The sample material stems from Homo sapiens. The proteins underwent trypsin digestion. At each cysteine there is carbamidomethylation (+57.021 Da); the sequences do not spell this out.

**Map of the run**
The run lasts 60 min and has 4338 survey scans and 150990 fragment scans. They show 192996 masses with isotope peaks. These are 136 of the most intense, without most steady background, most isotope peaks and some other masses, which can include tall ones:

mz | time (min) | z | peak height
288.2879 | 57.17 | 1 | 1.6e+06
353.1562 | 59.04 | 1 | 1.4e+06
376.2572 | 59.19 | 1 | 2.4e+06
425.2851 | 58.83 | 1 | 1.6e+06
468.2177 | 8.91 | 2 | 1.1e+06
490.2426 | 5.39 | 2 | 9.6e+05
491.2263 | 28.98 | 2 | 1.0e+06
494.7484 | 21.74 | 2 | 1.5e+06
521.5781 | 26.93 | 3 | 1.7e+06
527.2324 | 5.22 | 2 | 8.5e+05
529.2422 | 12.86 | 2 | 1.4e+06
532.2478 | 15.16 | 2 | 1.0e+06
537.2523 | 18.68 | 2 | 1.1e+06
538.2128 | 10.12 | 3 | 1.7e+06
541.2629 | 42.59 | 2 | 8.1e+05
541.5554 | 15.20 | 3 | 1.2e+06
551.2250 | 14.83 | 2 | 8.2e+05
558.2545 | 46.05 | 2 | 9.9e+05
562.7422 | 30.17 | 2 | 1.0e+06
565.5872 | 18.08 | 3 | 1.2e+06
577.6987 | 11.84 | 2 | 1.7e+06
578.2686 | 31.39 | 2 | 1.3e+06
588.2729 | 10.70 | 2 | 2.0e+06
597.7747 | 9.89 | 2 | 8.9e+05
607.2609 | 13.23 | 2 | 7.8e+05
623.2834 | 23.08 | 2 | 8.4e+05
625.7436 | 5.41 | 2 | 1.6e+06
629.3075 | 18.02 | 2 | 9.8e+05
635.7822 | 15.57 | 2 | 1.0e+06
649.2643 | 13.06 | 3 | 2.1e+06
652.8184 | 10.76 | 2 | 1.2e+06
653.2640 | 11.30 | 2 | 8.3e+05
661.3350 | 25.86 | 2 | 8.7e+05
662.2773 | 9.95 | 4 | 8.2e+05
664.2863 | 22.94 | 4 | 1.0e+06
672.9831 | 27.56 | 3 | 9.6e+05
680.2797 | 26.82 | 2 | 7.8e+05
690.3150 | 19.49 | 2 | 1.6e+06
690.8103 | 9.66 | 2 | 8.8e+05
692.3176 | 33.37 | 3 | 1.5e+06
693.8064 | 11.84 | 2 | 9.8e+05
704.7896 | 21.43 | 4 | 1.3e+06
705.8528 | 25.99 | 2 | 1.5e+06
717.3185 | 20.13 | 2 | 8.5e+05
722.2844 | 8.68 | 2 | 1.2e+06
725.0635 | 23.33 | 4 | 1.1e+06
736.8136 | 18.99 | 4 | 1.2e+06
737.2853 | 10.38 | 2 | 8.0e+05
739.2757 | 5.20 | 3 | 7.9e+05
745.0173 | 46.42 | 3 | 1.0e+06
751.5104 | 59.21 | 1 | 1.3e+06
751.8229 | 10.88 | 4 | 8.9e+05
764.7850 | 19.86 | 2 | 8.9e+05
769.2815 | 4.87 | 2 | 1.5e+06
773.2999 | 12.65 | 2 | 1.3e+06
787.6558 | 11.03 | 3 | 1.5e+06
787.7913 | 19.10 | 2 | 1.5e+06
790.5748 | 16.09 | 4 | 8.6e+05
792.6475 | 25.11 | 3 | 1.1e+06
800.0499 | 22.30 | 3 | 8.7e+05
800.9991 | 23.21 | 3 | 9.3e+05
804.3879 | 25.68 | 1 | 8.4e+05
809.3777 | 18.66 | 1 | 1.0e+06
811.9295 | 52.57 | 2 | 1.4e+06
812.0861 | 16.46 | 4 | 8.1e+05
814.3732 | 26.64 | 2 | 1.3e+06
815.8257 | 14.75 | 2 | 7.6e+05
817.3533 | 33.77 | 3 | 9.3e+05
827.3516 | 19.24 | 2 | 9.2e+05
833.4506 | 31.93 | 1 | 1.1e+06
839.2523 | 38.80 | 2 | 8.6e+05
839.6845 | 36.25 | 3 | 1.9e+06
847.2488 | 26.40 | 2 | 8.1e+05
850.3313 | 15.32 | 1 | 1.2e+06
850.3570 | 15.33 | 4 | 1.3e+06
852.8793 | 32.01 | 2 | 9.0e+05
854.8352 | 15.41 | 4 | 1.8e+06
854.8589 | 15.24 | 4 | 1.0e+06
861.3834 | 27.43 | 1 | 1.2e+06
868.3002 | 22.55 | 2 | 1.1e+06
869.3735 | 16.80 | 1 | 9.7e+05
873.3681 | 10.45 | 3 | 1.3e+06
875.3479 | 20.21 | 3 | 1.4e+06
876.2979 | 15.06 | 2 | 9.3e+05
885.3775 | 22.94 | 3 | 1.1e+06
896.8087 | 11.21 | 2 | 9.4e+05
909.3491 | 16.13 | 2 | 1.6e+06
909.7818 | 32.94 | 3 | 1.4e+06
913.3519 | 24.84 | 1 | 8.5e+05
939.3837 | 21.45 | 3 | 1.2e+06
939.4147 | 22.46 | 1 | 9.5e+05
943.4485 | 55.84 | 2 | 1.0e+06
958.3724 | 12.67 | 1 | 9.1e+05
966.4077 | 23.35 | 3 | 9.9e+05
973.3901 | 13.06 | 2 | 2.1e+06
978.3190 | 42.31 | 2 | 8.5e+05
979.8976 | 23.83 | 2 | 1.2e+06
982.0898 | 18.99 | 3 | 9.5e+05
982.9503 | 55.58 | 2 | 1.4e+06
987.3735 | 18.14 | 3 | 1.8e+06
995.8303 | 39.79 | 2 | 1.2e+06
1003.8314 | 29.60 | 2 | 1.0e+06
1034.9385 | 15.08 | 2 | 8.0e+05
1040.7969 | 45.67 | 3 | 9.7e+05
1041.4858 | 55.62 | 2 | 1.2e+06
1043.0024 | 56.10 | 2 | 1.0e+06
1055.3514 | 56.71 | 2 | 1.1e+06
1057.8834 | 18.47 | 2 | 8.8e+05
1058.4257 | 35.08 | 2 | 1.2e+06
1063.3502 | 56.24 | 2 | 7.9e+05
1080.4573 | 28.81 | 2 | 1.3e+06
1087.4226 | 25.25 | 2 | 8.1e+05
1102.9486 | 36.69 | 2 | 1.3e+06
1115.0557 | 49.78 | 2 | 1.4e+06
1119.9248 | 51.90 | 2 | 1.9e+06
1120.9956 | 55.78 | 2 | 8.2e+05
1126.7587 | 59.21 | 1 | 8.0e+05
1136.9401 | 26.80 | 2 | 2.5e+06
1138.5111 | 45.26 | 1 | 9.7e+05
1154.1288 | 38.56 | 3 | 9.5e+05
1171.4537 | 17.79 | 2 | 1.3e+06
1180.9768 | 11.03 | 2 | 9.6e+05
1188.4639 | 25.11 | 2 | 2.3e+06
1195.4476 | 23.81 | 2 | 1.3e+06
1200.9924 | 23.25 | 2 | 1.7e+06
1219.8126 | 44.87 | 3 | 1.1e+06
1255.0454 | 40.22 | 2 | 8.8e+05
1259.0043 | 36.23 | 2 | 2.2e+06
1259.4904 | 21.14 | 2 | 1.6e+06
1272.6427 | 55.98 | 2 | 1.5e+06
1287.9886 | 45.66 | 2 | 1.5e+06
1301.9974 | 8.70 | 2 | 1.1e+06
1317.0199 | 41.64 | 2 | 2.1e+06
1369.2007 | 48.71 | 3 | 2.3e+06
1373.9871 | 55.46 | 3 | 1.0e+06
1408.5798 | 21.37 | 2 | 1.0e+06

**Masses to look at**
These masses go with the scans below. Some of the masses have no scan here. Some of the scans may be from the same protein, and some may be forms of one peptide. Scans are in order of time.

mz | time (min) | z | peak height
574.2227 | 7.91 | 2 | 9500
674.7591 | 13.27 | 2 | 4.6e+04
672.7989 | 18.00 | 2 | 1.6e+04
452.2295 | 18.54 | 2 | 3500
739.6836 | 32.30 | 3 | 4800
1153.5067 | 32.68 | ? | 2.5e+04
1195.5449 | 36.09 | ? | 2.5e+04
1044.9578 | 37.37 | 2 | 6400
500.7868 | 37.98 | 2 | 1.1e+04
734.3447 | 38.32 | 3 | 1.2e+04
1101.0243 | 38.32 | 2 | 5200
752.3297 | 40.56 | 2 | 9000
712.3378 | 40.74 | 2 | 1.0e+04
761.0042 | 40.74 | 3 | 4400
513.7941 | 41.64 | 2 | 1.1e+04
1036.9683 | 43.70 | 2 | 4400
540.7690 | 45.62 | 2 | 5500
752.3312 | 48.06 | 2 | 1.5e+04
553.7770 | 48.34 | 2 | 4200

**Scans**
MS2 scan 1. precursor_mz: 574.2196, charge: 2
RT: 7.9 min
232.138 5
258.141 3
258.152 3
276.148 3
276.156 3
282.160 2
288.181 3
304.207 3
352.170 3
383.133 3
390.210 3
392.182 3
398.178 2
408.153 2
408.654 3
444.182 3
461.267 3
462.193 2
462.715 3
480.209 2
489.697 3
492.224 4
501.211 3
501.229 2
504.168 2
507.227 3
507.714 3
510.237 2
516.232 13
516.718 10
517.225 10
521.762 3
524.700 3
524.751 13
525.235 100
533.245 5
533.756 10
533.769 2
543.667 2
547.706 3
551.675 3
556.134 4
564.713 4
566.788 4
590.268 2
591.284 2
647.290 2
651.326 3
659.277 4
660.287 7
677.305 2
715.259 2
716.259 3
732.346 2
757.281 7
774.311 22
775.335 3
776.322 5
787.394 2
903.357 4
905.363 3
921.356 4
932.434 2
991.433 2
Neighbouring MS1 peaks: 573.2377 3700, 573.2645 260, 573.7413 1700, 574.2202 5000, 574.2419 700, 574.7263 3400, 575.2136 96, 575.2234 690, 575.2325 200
Annotated peaks:
y2 276.156
b4 533.245
b5 590.268
b6 757.281
y2-H2O 258.141
y5-H3PO4 517.225
b6-H3PO4 659.277
b7-H3PO4 774.311
b8-H3PO4 903.357
p-H3PO4++ 525.235
Peptide candidates:
- RFNDGS(ph)DEK 99%
Source protein: ATP synthase F(1) complex subunit alpha, mitochondrial (ATP5F1A, P25705)

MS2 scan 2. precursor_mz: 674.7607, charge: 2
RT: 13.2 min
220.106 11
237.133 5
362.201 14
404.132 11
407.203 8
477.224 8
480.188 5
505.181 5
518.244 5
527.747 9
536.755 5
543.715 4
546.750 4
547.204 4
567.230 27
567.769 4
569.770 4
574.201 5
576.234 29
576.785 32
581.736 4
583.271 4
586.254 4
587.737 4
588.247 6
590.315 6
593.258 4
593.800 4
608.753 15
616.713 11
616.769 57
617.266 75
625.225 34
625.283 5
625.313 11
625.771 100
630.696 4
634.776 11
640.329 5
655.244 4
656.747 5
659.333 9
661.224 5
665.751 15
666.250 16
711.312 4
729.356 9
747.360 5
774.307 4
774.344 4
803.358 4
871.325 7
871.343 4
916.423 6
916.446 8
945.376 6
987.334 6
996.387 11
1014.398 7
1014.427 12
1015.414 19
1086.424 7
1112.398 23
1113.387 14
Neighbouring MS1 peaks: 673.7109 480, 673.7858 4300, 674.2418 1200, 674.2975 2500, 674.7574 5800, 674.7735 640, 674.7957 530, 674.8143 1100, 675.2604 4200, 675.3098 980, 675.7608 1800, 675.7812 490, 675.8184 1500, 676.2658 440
Annotated peaks:
y3 362.201
y4 477.224
y5 590.315
y8 945.376
y9 1112.398
y10++ 625.225
b2 237.133
b3 404.132
b4 505.181
b8 987.334
y6-H3PO4 659.333
y9-H3PO4 1014.427
y10-H3PO4++ 576.234
y10-NH3++ 616.713
b4-H3PO4 407.203
b5-H2O 574.201
b6-H3PO4 661.224
b7-H3PO4 774.307
p-H3PO4++ 625.771
p-H2O++ 665.751
p-NH3++ 666.250
Peptide candidates:
- VHS(ph)TSS(ph)LDSQK 60%
- VHS(ph)TS(ph)SLDSQK 40%
The doubt is over which residue is modified.
Source protein: Spatacsin (SPG11, Q96JI7)

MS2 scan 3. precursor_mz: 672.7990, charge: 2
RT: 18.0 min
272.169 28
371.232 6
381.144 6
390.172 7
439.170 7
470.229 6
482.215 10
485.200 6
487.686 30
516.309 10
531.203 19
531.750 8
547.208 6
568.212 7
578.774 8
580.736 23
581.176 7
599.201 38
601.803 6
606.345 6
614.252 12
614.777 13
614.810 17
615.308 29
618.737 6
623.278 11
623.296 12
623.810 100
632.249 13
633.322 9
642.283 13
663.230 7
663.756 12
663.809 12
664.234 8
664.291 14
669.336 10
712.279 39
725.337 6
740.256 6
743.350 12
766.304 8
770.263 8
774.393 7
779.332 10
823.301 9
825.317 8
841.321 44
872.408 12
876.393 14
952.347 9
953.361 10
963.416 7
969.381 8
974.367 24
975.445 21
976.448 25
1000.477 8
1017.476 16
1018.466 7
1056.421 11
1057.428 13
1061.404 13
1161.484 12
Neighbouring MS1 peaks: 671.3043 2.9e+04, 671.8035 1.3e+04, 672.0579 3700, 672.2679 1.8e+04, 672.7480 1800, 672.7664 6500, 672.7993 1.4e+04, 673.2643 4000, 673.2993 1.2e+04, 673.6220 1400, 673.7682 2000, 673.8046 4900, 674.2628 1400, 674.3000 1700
Annotated peaks:
y2 272.169
y3 439.170
y4 568.212
y6 740.256
y8 974.367
y8++ 487.686
y9 1061.404
y9++ 531.203
y10++ 580.736
b4 371.232
y4-H3PO4 470.229
y6-H3PO4 642.283
y7-H3PO4 779.332
y7-H3PO4++ 390.172
y8-H3PO4 876.393
y9-H3PO4 963.416
y9-H3PO4++ 482.215
y10-H3PO4++ 531.750
b10-H3PO4 975.445
p-H3PO4++ 623.810
p-NH3++ 664.291
b10-H3PO4 M+1 976.448
Peptide candidates:
- AIVSPHGDES(ph)PR 99%
Source protein: TAF6-like RNA polymerase II p300/CBP-associated factor-associated factor 65 kDa subunit 6L (TAF6L, Q9Y6J9)

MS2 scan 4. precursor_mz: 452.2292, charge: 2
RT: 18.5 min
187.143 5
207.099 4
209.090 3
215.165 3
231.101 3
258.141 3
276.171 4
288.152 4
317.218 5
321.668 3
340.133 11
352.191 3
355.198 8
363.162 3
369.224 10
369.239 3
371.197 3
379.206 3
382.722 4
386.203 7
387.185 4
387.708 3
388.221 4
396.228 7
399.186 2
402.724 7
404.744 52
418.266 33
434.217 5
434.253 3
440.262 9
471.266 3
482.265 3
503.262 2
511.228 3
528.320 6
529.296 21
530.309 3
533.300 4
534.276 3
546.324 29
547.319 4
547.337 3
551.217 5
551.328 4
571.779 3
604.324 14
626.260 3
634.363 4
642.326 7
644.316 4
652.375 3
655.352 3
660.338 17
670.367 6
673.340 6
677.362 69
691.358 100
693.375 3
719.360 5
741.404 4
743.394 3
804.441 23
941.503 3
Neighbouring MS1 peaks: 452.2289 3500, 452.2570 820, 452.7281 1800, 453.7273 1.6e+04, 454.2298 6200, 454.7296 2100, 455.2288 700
Annotated peaks:
y3 317.218
y4 418.266
y5 546.324
y6 677.362
y7++ 387.708
y5-NH3 529.296
y6-NH3 660.338
b2-H2O 209.090
b3-H2O 340.133
b6-H2O 626.260
Peptide candidates:
- EPMQTGIK 98%
Source protein: ATP synthase F(1) complex subunit alpha, mitochondrial (ATP5F1A, P25705)

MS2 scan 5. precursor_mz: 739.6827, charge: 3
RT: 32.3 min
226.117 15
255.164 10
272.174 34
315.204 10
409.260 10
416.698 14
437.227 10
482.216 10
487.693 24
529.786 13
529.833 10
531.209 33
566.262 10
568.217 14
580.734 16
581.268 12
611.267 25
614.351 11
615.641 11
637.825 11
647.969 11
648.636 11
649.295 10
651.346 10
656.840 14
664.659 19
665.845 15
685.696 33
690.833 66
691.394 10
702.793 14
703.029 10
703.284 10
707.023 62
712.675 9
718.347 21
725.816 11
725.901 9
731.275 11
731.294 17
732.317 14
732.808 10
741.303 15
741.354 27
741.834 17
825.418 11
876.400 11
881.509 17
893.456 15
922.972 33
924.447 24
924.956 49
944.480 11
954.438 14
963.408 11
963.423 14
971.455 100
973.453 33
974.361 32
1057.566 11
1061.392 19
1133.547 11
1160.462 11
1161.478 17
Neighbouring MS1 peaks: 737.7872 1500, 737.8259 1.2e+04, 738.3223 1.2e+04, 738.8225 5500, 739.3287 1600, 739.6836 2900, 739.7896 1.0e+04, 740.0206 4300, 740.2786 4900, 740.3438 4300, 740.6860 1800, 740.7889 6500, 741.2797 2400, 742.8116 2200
Compared with scan 3, the neutral mass is about 872.44 Da heavier. Shared peaks include that scan's y2, y4, y8, y8++, y9, y9++ and y10++.
Annotated peaks:
y2 272.174
y4 568.217
y8 974.361
y8++ 487.693
y9 1061.392
y9++ 531.209
y10 1160.462
y10++ 580.734
y18++ 971.455
y18+++ 647.969
b8++ 437.227
b9 944.480
b10 1057.566
b16++ 825.418
b18++ 973.453
y8-H3PO4 876.400
y9-H3PO4 963.423
y9-H3PO4++ 482.216
b18-H3PO4++ 924.447
p-H3PO4+++ 707.023
p-CH4SO+++ 718.347
b18-H3PO4++ M+1 924.956
Peptide candidates:
- KM(ox)PQLTASAIVSPHGDES(ph)PR 90%
Source protein: TAF6-like RNA polymerase II p300/CBP-associated factor-associated factor 65 kDa subunit 6L (TAF6L, Q9Y6J9)

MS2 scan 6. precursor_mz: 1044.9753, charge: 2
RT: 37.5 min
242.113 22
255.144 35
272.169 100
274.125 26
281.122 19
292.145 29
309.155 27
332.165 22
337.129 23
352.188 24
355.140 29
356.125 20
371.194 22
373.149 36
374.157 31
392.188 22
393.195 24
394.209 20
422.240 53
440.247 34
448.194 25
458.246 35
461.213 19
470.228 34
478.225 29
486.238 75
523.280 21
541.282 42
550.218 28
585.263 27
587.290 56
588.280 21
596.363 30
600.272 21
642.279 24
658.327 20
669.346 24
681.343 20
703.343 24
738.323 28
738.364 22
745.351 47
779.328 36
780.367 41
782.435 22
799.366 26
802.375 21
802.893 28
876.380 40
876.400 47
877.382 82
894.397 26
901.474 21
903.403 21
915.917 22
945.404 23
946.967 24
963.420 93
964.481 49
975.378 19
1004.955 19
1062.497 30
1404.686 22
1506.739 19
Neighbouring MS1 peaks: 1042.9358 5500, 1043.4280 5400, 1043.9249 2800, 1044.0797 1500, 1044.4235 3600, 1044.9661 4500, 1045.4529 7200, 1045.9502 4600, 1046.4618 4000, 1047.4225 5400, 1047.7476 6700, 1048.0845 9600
Annotated peaks:
y2 272.169
y15++ 802.375
b3 373.149
b4 486.238
b5 587.290
b6 658.327
b7 745.351
y2-NH3 255.144
y4-H3PO4 470.228
y5-H3PO4 585.263
y6-H3PO4 642.279
y7-H3PO4 779.328
y8-H3PO4 876.400
y9-H3PO4 963.420
y10-H3PO4 1062.497
y14-H3PO4 1404.686
b3-CH4SO 309.155
b3-H2O 355.140
b3-NH3 356.125
b4-CH4SO 422.240
b8-NH3 799.366
a4 458.246
int. PQLT 440.247
Peptide candidates:
- M(ox)PQLTASAIVSPHGDES(ph)PR 99%
Source protein: TAF6-like RNA polymerase II p300/CBP-associated factor-associated factor 65 kDa subunit 6L (TAF6L, Q9Y6J9)

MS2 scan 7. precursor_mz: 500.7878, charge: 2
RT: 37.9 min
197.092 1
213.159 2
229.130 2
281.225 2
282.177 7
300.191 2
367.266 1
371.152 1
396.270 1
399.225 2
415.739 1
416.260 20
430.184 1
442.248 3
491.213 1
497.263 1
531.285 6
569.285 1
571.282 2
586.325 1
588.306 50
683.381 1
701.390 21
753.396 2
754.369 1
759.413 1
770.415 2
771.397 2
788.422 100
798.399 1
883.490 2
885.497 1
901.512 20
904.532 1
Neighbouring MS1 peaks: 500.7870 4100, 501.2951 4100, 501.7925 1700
Annotated peaks:
y4 416.260
y5 531.285
y6 588.306
y7 701.390
y8 788.422
y9 901.512
b2 213.159
b3 300.191
y2-NH3 229.130
y6-NH3 571.282
y7-H2O 683.381
y8-H2O 770.415
y8-NH3 771.397
y9-H2O 883.490
y9-H2O++ 442.248
b3-H2O 282.177
Peptide candidates:
- VLSIGDGIAR 98%
Source protein: ATP synthase F(1) complex subunit alpha, mitochondrial (ATP5F1A, P25705)

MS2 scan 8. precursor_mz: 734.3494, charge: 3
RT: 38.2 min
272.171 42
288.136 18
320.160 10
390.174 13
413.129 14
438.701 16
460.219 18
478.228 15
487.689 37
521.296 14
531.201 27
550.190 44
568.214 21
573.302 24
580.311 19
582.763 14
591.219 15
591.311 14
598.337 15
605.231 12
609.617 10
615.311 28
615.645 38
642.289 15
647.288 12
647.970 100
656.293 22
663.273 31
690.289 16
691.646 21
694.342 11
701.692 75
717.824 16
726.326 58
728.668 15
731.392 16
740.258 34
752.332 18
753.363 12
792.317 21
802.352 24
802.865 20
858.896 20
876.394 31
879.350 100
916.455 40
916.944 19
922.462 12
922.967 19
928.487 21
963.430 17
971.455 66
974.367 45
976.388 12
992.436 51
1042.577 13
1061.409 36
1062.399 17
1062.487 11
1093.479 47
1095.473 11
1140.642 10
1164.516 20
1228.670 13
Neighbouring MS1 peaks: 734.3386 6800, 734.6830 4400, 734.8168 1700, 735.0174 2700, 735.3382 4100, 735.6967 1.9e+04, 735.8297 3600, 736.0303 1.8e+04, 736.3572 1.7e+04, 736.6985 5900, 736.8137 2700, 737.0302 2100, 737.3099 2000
Against scan 5, the neutral mass is about 16.00 Da lighter. Shared peaks include scan 5's y2, y4, y8, y8++, y9, y9++, y18++ and y18+++. Moved by the same mass: scan 5's b9 to 928.487.
Annotated peaks:
y2 272.171
y4 568.214
y6 740.258
y8 974.367
y8++ 487.689
y9 1061.409
y9++ 531.201
y15++ 802.352
y16++ 858.896
y18++ 971.455
y18+++ 647.970
b5 598.337
b9 928.487
b10++ 521.296
b11 1140.642
b14++ 731.392
y6-H3PO4 642.289
y7-H3PO4++ 390.174
y8-H3PO4 876.394
y8-H3PO4++ 438.701
y9-H3PO4 963.430
y10-H3PO4 1062.487
y15-H3PO4++ 753.363
y18-H3PO4++ 922.462
b18-H3PO4++ 916.455
p-H3PO4+++ 701.692
p-NH3+++ 728.668
y18-H3PO4++ M+1 922.967
Peptide candidates:
- KMPQLTASAIVSPHGDES(ph)PR 99%
Source protein: TAF6-like RNA polymerase II p300/CBP-associated factor-associated factor 65 kDa subunit 6L (TAF6L, Q9Y6J9)

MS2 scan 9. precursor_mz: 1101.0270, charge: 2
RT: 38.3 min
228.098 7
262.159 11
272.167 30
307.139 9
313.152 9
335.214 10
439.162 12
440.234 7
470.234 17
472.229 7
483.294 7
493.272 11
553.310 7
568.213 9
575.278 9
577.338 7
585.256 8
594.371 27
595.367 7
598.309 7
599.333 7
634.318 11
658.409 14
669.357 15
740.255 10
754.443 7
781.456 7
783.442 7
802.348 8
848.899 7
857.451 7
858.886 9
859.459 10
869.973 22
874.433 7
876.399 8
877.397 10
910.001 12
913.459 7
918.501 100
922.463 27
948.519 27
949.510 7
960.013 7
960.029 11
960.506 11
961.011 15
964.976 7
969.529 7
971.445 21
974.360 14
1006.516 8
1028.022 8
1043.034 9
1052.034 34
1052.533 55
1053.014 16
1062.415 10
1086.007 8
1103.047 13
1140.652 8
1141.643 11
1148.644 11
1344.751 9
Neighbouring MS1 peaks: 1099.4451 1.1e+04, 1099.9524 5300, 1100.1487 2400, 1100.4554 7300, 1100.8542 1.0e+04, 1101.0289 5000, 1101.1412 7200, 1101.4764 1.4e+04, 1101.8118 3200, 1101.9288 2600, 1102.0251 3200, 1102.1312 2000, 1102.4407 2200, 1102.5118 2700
The same neutral mass as scan 8, at another charge and at about the same time. The peaks in common include that scan's b11, y2, y4, y6, y8, y15++, y16++ and y18++.
Annotated peaks:
y2 272.167
y3 439.162
y4 568.213
y6 740.255
y8 974.360
y15++ 802.348
y16++ 858.886
y18++ 971.445
b8 857.451
b11 1140.652
y4-H3PO4 470.234
y5-H3PO4 585.256
y8-H3PO4 876.399
y18-H3PO4++ 922.463
b19-H3PO4++ 964.976
p-H3PO4++ 1052.034
int. PQLTAS 598.309
p-H3PO4++ M+1 1052.533
Peptide candidates:
- KMPQLTASAIVSPHGDES(ph)PR 99%
Source protein: TAF6-like RNA polymerase II p300/CBP-associated factor-associated factor 65 kDa subunit 6L (TAF6L, Q9Y6J9)

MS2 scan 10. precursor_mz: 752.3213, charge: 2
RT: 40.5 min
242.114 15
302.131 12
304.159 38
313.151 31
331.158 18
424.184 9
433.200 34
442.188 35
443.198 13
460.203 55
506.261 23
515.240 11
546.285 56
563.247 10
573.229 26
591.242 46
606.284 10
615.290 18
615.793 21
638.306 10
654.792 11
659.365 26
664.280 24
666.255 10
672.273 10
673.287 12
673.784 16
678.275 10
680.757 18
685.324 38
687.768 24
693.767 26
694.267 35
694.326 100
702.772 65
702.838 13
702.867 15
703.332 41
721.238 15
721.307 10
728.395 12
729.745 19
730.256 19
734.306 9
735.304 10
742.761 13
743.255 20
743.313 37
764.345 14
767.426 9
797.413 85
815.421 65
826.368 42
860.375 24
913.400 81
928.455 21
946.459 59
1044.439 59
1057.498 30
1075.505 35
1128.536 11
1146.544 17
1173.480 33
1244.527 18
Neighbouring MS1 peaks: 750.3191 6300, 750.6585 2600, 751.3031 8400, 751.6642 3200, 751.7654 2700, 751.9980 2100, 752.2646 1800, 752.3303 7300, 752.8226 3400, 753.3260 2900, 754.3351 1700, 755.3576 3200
Annotated peaks:
y2 304.159
y3 433.200
y4 546.285
y5 659.365
y6 826.368
y7 913.400
y8 1044.439
y9 1173.480
y10 1244.527
y11++ 673.287
b4 331.158
b5 460.203
b6 591.242
b7 678.275
y6-H3PO4 728.395
y7-H3PO4 815.421
y8-H3PO4 946.459
y9-H3PO4 1075.505
y10-H3PO4 1146.544
y11-H2O++ 664.280
b3-H2O 242.114
b4-H2O 313.151
b5-H2O 442.188
b6-H2O 573.229
b9-H3PO4 860.375
a6 563.247
p-H3PO4++ 703.332
p-H2O++ 743.313
int. TAE 302.131
y11++ M+1 673.784
Peptide candidates:
- TGTAEMSS(ph)ILEER 99%
Source protein: ATP synthase F(1) complex subunit alpha, mitochondrial (ATP5F1A, P25705)

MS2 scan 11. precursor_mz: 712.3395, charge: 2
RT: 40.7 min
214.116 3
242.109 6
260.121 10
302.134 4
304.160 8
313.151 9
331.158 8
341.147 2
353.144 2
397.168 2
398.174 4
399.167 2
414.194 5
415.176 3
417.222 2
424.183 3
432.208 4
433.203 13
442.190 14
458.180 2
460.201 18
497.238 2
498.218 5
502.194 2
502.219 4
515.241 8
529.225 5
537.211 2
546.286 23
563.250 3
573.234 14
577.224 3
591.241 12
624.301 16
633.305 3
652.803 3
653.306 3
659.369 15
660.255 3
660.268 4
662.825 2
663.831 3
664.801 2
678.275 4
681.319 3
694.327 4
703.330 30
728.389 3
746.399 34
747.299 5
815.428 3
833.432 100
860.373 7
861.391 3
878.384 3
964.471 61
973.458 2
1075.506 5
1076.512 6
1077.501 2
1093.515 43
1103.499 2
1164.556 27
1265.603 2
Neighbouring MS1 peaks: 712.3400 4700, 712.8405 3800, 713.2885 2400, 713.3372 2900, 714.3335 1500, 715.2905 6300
Relative to scan 10, this peptide measures about 79.96 Da lighter. The peaks in common include scan 10's b4, b5, b6, b7, y2, y3, y4 and y5. Shifted by that mass: that scan's y6 to 746.399, y7 to 833.432, y8 to 964.471, y9 to 1093.515, y10 to 1164.556.
Annotated peaks:
y2 304.160
y3 433.203
y4 546.286
y5 659.369
y6 746.399
y7 833.432
y7++ 417.222
y8 964.471
y9 1093.515
y10 1164.556
y11 1265.603
y11++ 633.305
b3 260.121
b4 331.158
b5 460.201
b6 591.241
b7 678.275
b9 878.384
y6-H2O 728.389
y7-H2O 815.428
y9-H2O 1075.506
y11-H2O++ 624.301
y12-H2O++ 652.803
y12-NH3++ 653.306
b4-H2O 313.151
b5-H2O 442.190
b6-H2O 573.234
b7-H2O 660.268
b8-H2O 747.299
b9-H2O 860.373
b10-H2O 973.458
a5 432.208
a6 563.250
p-H2O++ 703.330
int. TAE 302.134
y9-H2O M+1 1076.512
Peptide candidates:
- TGTAEMSSILEER 99%
Source protein: ATP synthase F(1) complex subunit alpha, mitochondrial (ATP5F1A, P25705)

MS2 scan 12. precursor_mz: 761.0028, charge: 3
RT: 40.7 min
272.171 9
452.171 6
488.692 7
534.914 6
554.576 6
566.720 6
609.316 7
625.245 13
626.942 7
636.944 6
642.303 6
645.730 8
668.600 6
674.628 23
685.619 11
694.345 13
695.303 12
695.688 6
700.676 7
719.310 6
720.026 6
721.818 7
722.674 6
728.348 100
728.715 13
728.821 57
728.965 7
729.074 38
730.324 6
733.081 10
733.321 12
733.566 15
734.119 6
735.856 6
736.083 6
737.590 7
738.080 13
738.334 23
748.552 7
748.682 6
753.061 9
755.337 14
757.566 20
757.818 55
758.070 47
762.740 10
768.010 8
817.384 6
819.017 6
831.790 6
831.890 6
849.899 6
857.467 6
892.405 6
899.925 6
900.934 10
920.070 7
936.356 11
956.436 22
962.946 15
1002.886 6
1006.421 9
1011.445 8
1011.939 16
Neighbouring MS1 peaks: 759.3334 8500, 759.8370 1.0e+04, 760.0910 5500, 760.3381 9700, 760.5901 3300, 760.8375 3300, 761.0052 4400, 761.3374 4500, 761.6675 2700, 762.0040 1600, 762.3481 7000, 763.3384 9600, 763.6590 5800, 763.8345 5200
Relative to scan 8, the neutral mass is about 79.96 Da heavier. Recurring here: scan 8's y2. Shifted by that mass, divided by the ion's charge: scan 8's y18++ to 1011.445, y18+++ to 674.628.
Annotated peaks:
y2 272.171
y18++ 1011.445
y18+++ 674.628
b8 857.467
y16-H3PO4++ 849.899
b13-NH3++ 694.345
b18-H3PO4++ 956.436
p-H3PO4+++ 728.348
p-NH3+++ 755.337
y18++ M+1 1011.939
Peptide candidates:
- KMPQLTASAIVS(ph)PHGDES(ph)PR 55%
- TMIISPERLDPFADGFY(ph)SAA 10%
Different peptides fit this precursor.
Source protein: TAF6-like RNA polymerase II p300/CBP-associated factor-associated factor 65 kDa subunit 6L (TAF6L, Q9Y6J9), if the peptide is right

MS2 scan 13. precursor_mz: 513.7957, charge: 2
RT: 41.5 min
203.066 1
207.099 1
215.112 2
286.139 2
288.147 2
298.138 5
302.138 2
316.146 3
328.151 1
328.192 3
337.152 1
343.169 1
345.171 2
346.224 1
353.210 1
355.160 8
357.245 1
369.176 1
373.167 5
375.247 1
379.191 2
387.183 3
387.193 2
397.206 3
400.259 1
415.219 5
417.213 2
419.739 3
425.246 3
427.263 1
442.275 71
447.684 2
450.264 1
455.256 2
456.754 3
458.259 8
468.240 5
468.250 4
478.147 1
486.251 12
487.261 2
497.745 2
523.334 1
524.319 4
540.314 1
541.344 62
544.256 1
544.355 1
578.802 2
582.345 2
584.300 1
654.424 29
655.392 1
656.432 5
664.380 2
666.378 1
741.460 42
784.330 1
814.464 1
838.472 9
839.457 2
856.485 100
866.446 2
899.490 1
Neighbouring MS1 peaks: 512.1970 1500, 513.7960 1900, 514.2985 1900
Annotated peaks:
y4 442.275
y5 541.344
y6 654.424
y7 741.460
y8 856.485
b3 286.139
b4 373.167
b5 486.251
y2-NH3 215.112
y4-NH3 425.246
y5-NH3 524.319
y8-H2O 838.472
y8-NH3 839.457
y8-H2O++ 419.739
b4-H2O 355.160
a5 458.259
int. DS 203.066
int. VDSL 415.219
Peptide candidates:
- AVDSLVPIGR 99%
Source protein: ATP synthase F(1) complex subunit alpha, mitochondrial (ATP5F1A, P25705)

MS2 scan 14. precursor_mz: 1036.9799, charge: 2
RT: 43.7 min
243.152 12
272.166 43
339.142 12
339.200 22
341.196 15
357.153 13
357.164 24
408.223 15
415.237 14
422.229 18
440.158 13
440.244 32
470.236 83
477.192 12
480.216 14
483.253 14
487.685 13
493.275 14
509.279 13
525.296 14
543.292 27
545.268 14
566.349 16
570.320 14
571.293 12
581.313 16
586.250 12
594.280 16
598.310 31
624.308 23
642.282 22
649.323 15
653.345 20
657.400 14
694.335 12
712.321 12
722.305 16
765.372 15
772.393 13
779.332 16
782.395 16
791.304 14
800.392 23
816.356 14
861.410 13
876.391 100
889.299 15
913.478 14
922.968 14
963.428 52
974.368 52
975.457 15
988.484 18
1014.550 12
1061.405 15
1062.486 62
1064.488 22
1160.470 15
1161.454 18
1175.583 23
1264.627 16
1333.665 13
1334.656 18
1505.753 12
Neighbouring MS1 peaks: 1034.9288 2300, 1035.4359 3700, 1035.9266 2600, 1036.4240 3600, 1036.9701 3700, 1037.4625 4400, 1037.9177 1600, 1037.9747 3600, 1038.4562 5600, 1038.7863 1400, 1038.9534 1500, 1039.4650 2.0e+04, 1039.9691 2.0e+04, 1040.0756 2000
Compared with scan 6, this peptide measures about 15.99 Da lighter. Moved by the same mass: scan 6's b3 to 357.164, b4 to 470.236, b5 to 571.293.
Annotated peaks:
y8 974.368
y9 1061.405
y10 1160.470
b3 357.164
b4 470.236
b5 571.293
b8 800.392
b9 913.478
b15 1505.753
y3-H3PO4 341.196
y6-H3PO4 642.282
y7-H3PO4 779.332
y8-H3PO4 876.391
y9-H3PO4 963.428
y10-H3PO4 1062.486
y11-H3PO4 1175.583
y13-H3PO4 1333.665
b3-H2O 339.142
b6-H2O 624.308
b7-NH3 712.321
b8-H2O 782.395
a5 543.292
int. PQL 339.200
Peptide candidates:
- MPQLTASAIVSPHGDES(ph)PR 99%
Source protein: TAF6-like RNA polymerase II p300/CBP-associated factor-associated factor 65 kDa subunit 6L (TAF6L, Q9Y6J9)

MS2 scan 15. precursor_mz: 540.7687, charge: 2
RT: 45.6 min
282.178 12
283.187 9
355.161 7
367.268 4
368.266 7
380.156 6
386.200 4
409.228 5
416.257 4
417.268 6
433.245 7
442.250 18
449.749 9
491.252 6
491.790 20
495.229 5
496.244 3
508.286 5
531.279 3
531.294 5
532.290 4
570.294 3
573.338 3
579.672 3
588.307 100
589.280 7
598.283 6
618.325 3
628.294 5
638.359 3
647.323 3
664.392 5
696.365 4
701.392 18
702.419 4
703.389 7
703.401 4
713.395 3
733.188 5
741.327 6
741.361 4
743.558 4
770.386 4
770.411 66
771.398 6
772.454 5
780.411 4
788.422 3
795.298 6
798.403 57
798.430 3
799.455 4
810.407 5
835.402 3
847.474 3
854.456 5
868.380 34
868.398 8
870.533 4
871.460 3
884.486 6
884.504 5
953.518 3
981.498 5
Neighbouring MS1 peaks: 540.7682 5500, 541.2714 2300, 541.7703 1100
Compared with scan 7, this peptide measures about 79.96 Da heavier. The peaks in common include that scan's y4, y5, y6 and y7. Shifted by that mass: that scan's b3 to 380.156, y8 to 868.398.
Annotated peaks:
y4 416.257
y5 531.294
y6 588.307
y7 701.392
y8 868.398
b3 380.156
b8 835.402
y6-H2O 570.294
y8-H3PO4 770.411
y9-H3PO4++ 442.250
b3-H3PO4 282.178
p-H3PO4++ 491.790
Peptide candidates:
- VLS(ph)IGDGIAR 99%
Source protein: ATP synthase F(1) complex subunit alpha, mitochondrial (ATP5F1A, P25705)

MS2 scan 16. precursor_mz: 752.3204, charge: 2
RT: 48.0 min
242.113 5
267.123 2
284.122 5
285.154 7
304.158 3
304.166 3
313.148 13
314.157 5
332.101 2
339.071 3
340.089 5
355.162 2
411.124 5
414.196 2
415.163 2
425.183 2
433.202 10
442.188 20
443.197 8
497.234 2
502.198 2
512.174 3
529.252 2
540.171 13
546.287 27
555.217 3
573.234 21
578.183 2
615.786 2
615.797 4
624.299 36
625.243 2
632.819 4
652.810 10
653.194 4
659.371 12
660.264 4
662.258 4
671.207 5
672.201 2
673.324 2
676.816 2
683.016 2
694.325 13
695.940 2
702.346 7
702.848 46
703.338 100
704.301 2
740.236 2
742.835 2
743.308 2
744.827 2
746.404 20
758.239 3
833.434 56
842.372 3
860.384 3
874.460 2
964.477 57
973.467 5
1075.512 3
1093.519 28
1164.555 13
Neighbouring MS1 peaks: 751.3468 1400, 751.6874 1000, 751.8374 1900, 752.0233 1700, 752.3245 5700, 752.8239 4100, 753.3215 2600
The same precursor as scan 10, but 7 min later. A modification may sit on another residue here, which would move the fragments between the two sites. The peaks in common include scan 10's y2, y3, y4 and y5.
Annotated peaks:
y2 304.158
y3 433.202
y4 546.287
y5 659.371
y6 746.404
y7 833.434
y8 964.477
y9 1093.519
y10 1164.555
b3 340.089
b4 411.124
b5 540.171
b6 671.207
b7 758.239
y4-NH3 529.252
y9-H2O 1075.512
y11-H3PO4++ 624.299
y12-H3PO4++ 652.810
b3-H3PO4 242.113
b4-H3PO4 313.148
b5-H3PO4 442.188
b6-H3PO4 573.234
b6-H2O 653.194
b7-H3PO4 660.264
b7-H2O 740.236
b9-H3PO4 860.384
b10-H3PO4 973.467
a5 512.174
p-H3PO4++ 703.338
p-H2O++ 743.308
Peptide candidates:
- TGT(ph)AEMSSILEER 90%
- T(ph)GTAEMSSILEER 10%
The doubt is over which residue is modified.
Source protein: ATP synthase F(1) complex subunit alpha, mitochondrial (ATP5F1A, P25705)

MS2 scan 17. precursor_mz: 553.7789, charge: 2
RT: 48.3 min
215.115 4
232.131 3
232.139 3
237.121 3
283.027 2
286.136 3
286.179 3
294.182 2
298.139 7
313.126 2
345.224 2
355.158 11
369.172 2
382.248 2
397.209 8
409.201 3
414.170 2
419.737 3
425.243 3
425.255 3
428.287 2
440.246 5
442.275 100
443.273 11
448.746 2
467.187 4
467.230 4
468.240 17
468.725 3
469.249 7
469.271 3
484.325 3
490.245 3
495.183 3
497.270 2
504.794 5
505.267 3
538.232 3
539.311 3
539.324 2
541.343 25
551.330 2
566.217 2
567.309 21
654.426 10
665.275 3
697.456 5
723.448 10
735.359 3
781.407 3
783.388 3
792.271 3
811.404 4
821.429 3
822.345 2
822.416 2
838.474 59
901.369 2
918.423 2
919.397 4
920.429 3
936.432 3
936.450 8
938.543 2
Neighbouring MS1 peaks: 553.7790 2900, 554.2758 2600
Relative to scan 13, this peptide measures about 79.97 Da heavier. Recurring here: scan 13's b3, y4, y5 and y6. Moved by the same mass: that scan's b5 to 566.217, y7 to 821.429, y8 to 936.450.
Annotated peaks:
y2 232.139
y3 345.224
y4 442.275
y5 541.343
y6 654.426
y7 821.429
y8 936.450
y8++ 468.725
b3 286.136
b5 566.217
y2-NH3 215.115
y4-NH3 425.243
y7-H3PO4 723.448
y8-H3PO4 838.474
y8-H3PO4++ 419.737
y9-H3PO4++ 469.271
b4-H3PO4 355.158
b5-H3PO4 468.240
b6-H3PO4 567.309
p-H3PO4++ 504.794
int. VDS(ph)L 495.183
Peptide candidates:
- AVDS(ph)LVPIGR 99%
Source protein: ATP synthase F(1) complex subunit alpha, mitochondrial (ATP5F1A, P25705)

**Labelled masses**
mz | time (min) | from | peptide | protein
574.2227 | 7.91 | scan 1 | RFNDGS(ph)DEK | ATP5F1A
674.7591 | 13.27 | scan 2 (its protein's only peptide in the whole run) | VHS(ph)TSS(ph)LDSQK (site uncertain) | SPG11 (rests on one peptide)
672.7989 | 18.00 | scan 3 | AIVSPHGDES(ph)PR | TAF6L
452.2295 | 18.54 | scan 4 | EPMQTGIK | ATP5F1A
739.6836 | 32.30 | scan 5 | KM(ox)PQLTASAIVSPHGDES(ph)PR | TAF6L
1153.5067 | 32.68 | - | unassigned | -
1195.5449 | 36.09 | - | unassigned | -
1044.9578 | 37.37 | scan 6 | M(ox)PQLTASAIVSPHGDES(ph)PR | TAF6L
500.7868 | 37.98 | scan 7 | VLSIGDGIAR | ATP5F1A
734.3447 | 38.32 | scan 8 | KMPQLTASAIVSPHGDES(ph)PR | TAF6L
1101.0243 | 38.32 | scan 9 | KMPQLTASAIVSPHGDES(ph)PR | TAF6L
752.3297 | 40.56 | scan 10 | TGTAEMSS(ph)ILEER | ATP5F1A
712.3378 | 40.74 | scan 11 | TGTAEMSSILEER | ATP5F1A
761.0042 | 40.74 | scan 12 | KMPQLTASAIVS(ph)PHGDES(ph)PR (uncertain) | TAF6L, if the peptide is right
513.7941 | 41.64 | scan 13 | AVDSLVPIGR | ATP5F1A
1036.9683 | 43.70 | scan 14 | MPQLTASAIVSPHGDES(ph)PR | TAF6L
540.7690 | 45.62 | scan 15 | VLS(ph)IGDGIAR | ATP5F1A
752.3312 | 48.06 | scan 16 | TGT(ph)AEMSSILEER (site uncertain) | ATP5F1A
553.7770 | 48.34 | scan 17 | AVDS(ph)LVPIGR | ATP5F1A

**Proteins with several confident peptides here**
- Scans 1, 4, 7, 10, 11, 13, 15, 16 and 17: 5 peptides of ATP synthase F(1) complex subunit alpha, mitochondrial (ATP5F1A, P25705). These scans cover residues 46-58, 74-83, 187-204 and 231-239 of its 553 residues.
- Scans 3, 5, 6, 8, 9 and 14: 3 peptides of TAF6-like RNA polymerase II p300/CBP-associated factor-associated factor 65 kDa subunit 6L (TAF6L, Q9Y6J9). These scans cover residues 484-503 of its 622 residues. Scan 12 may belong here too.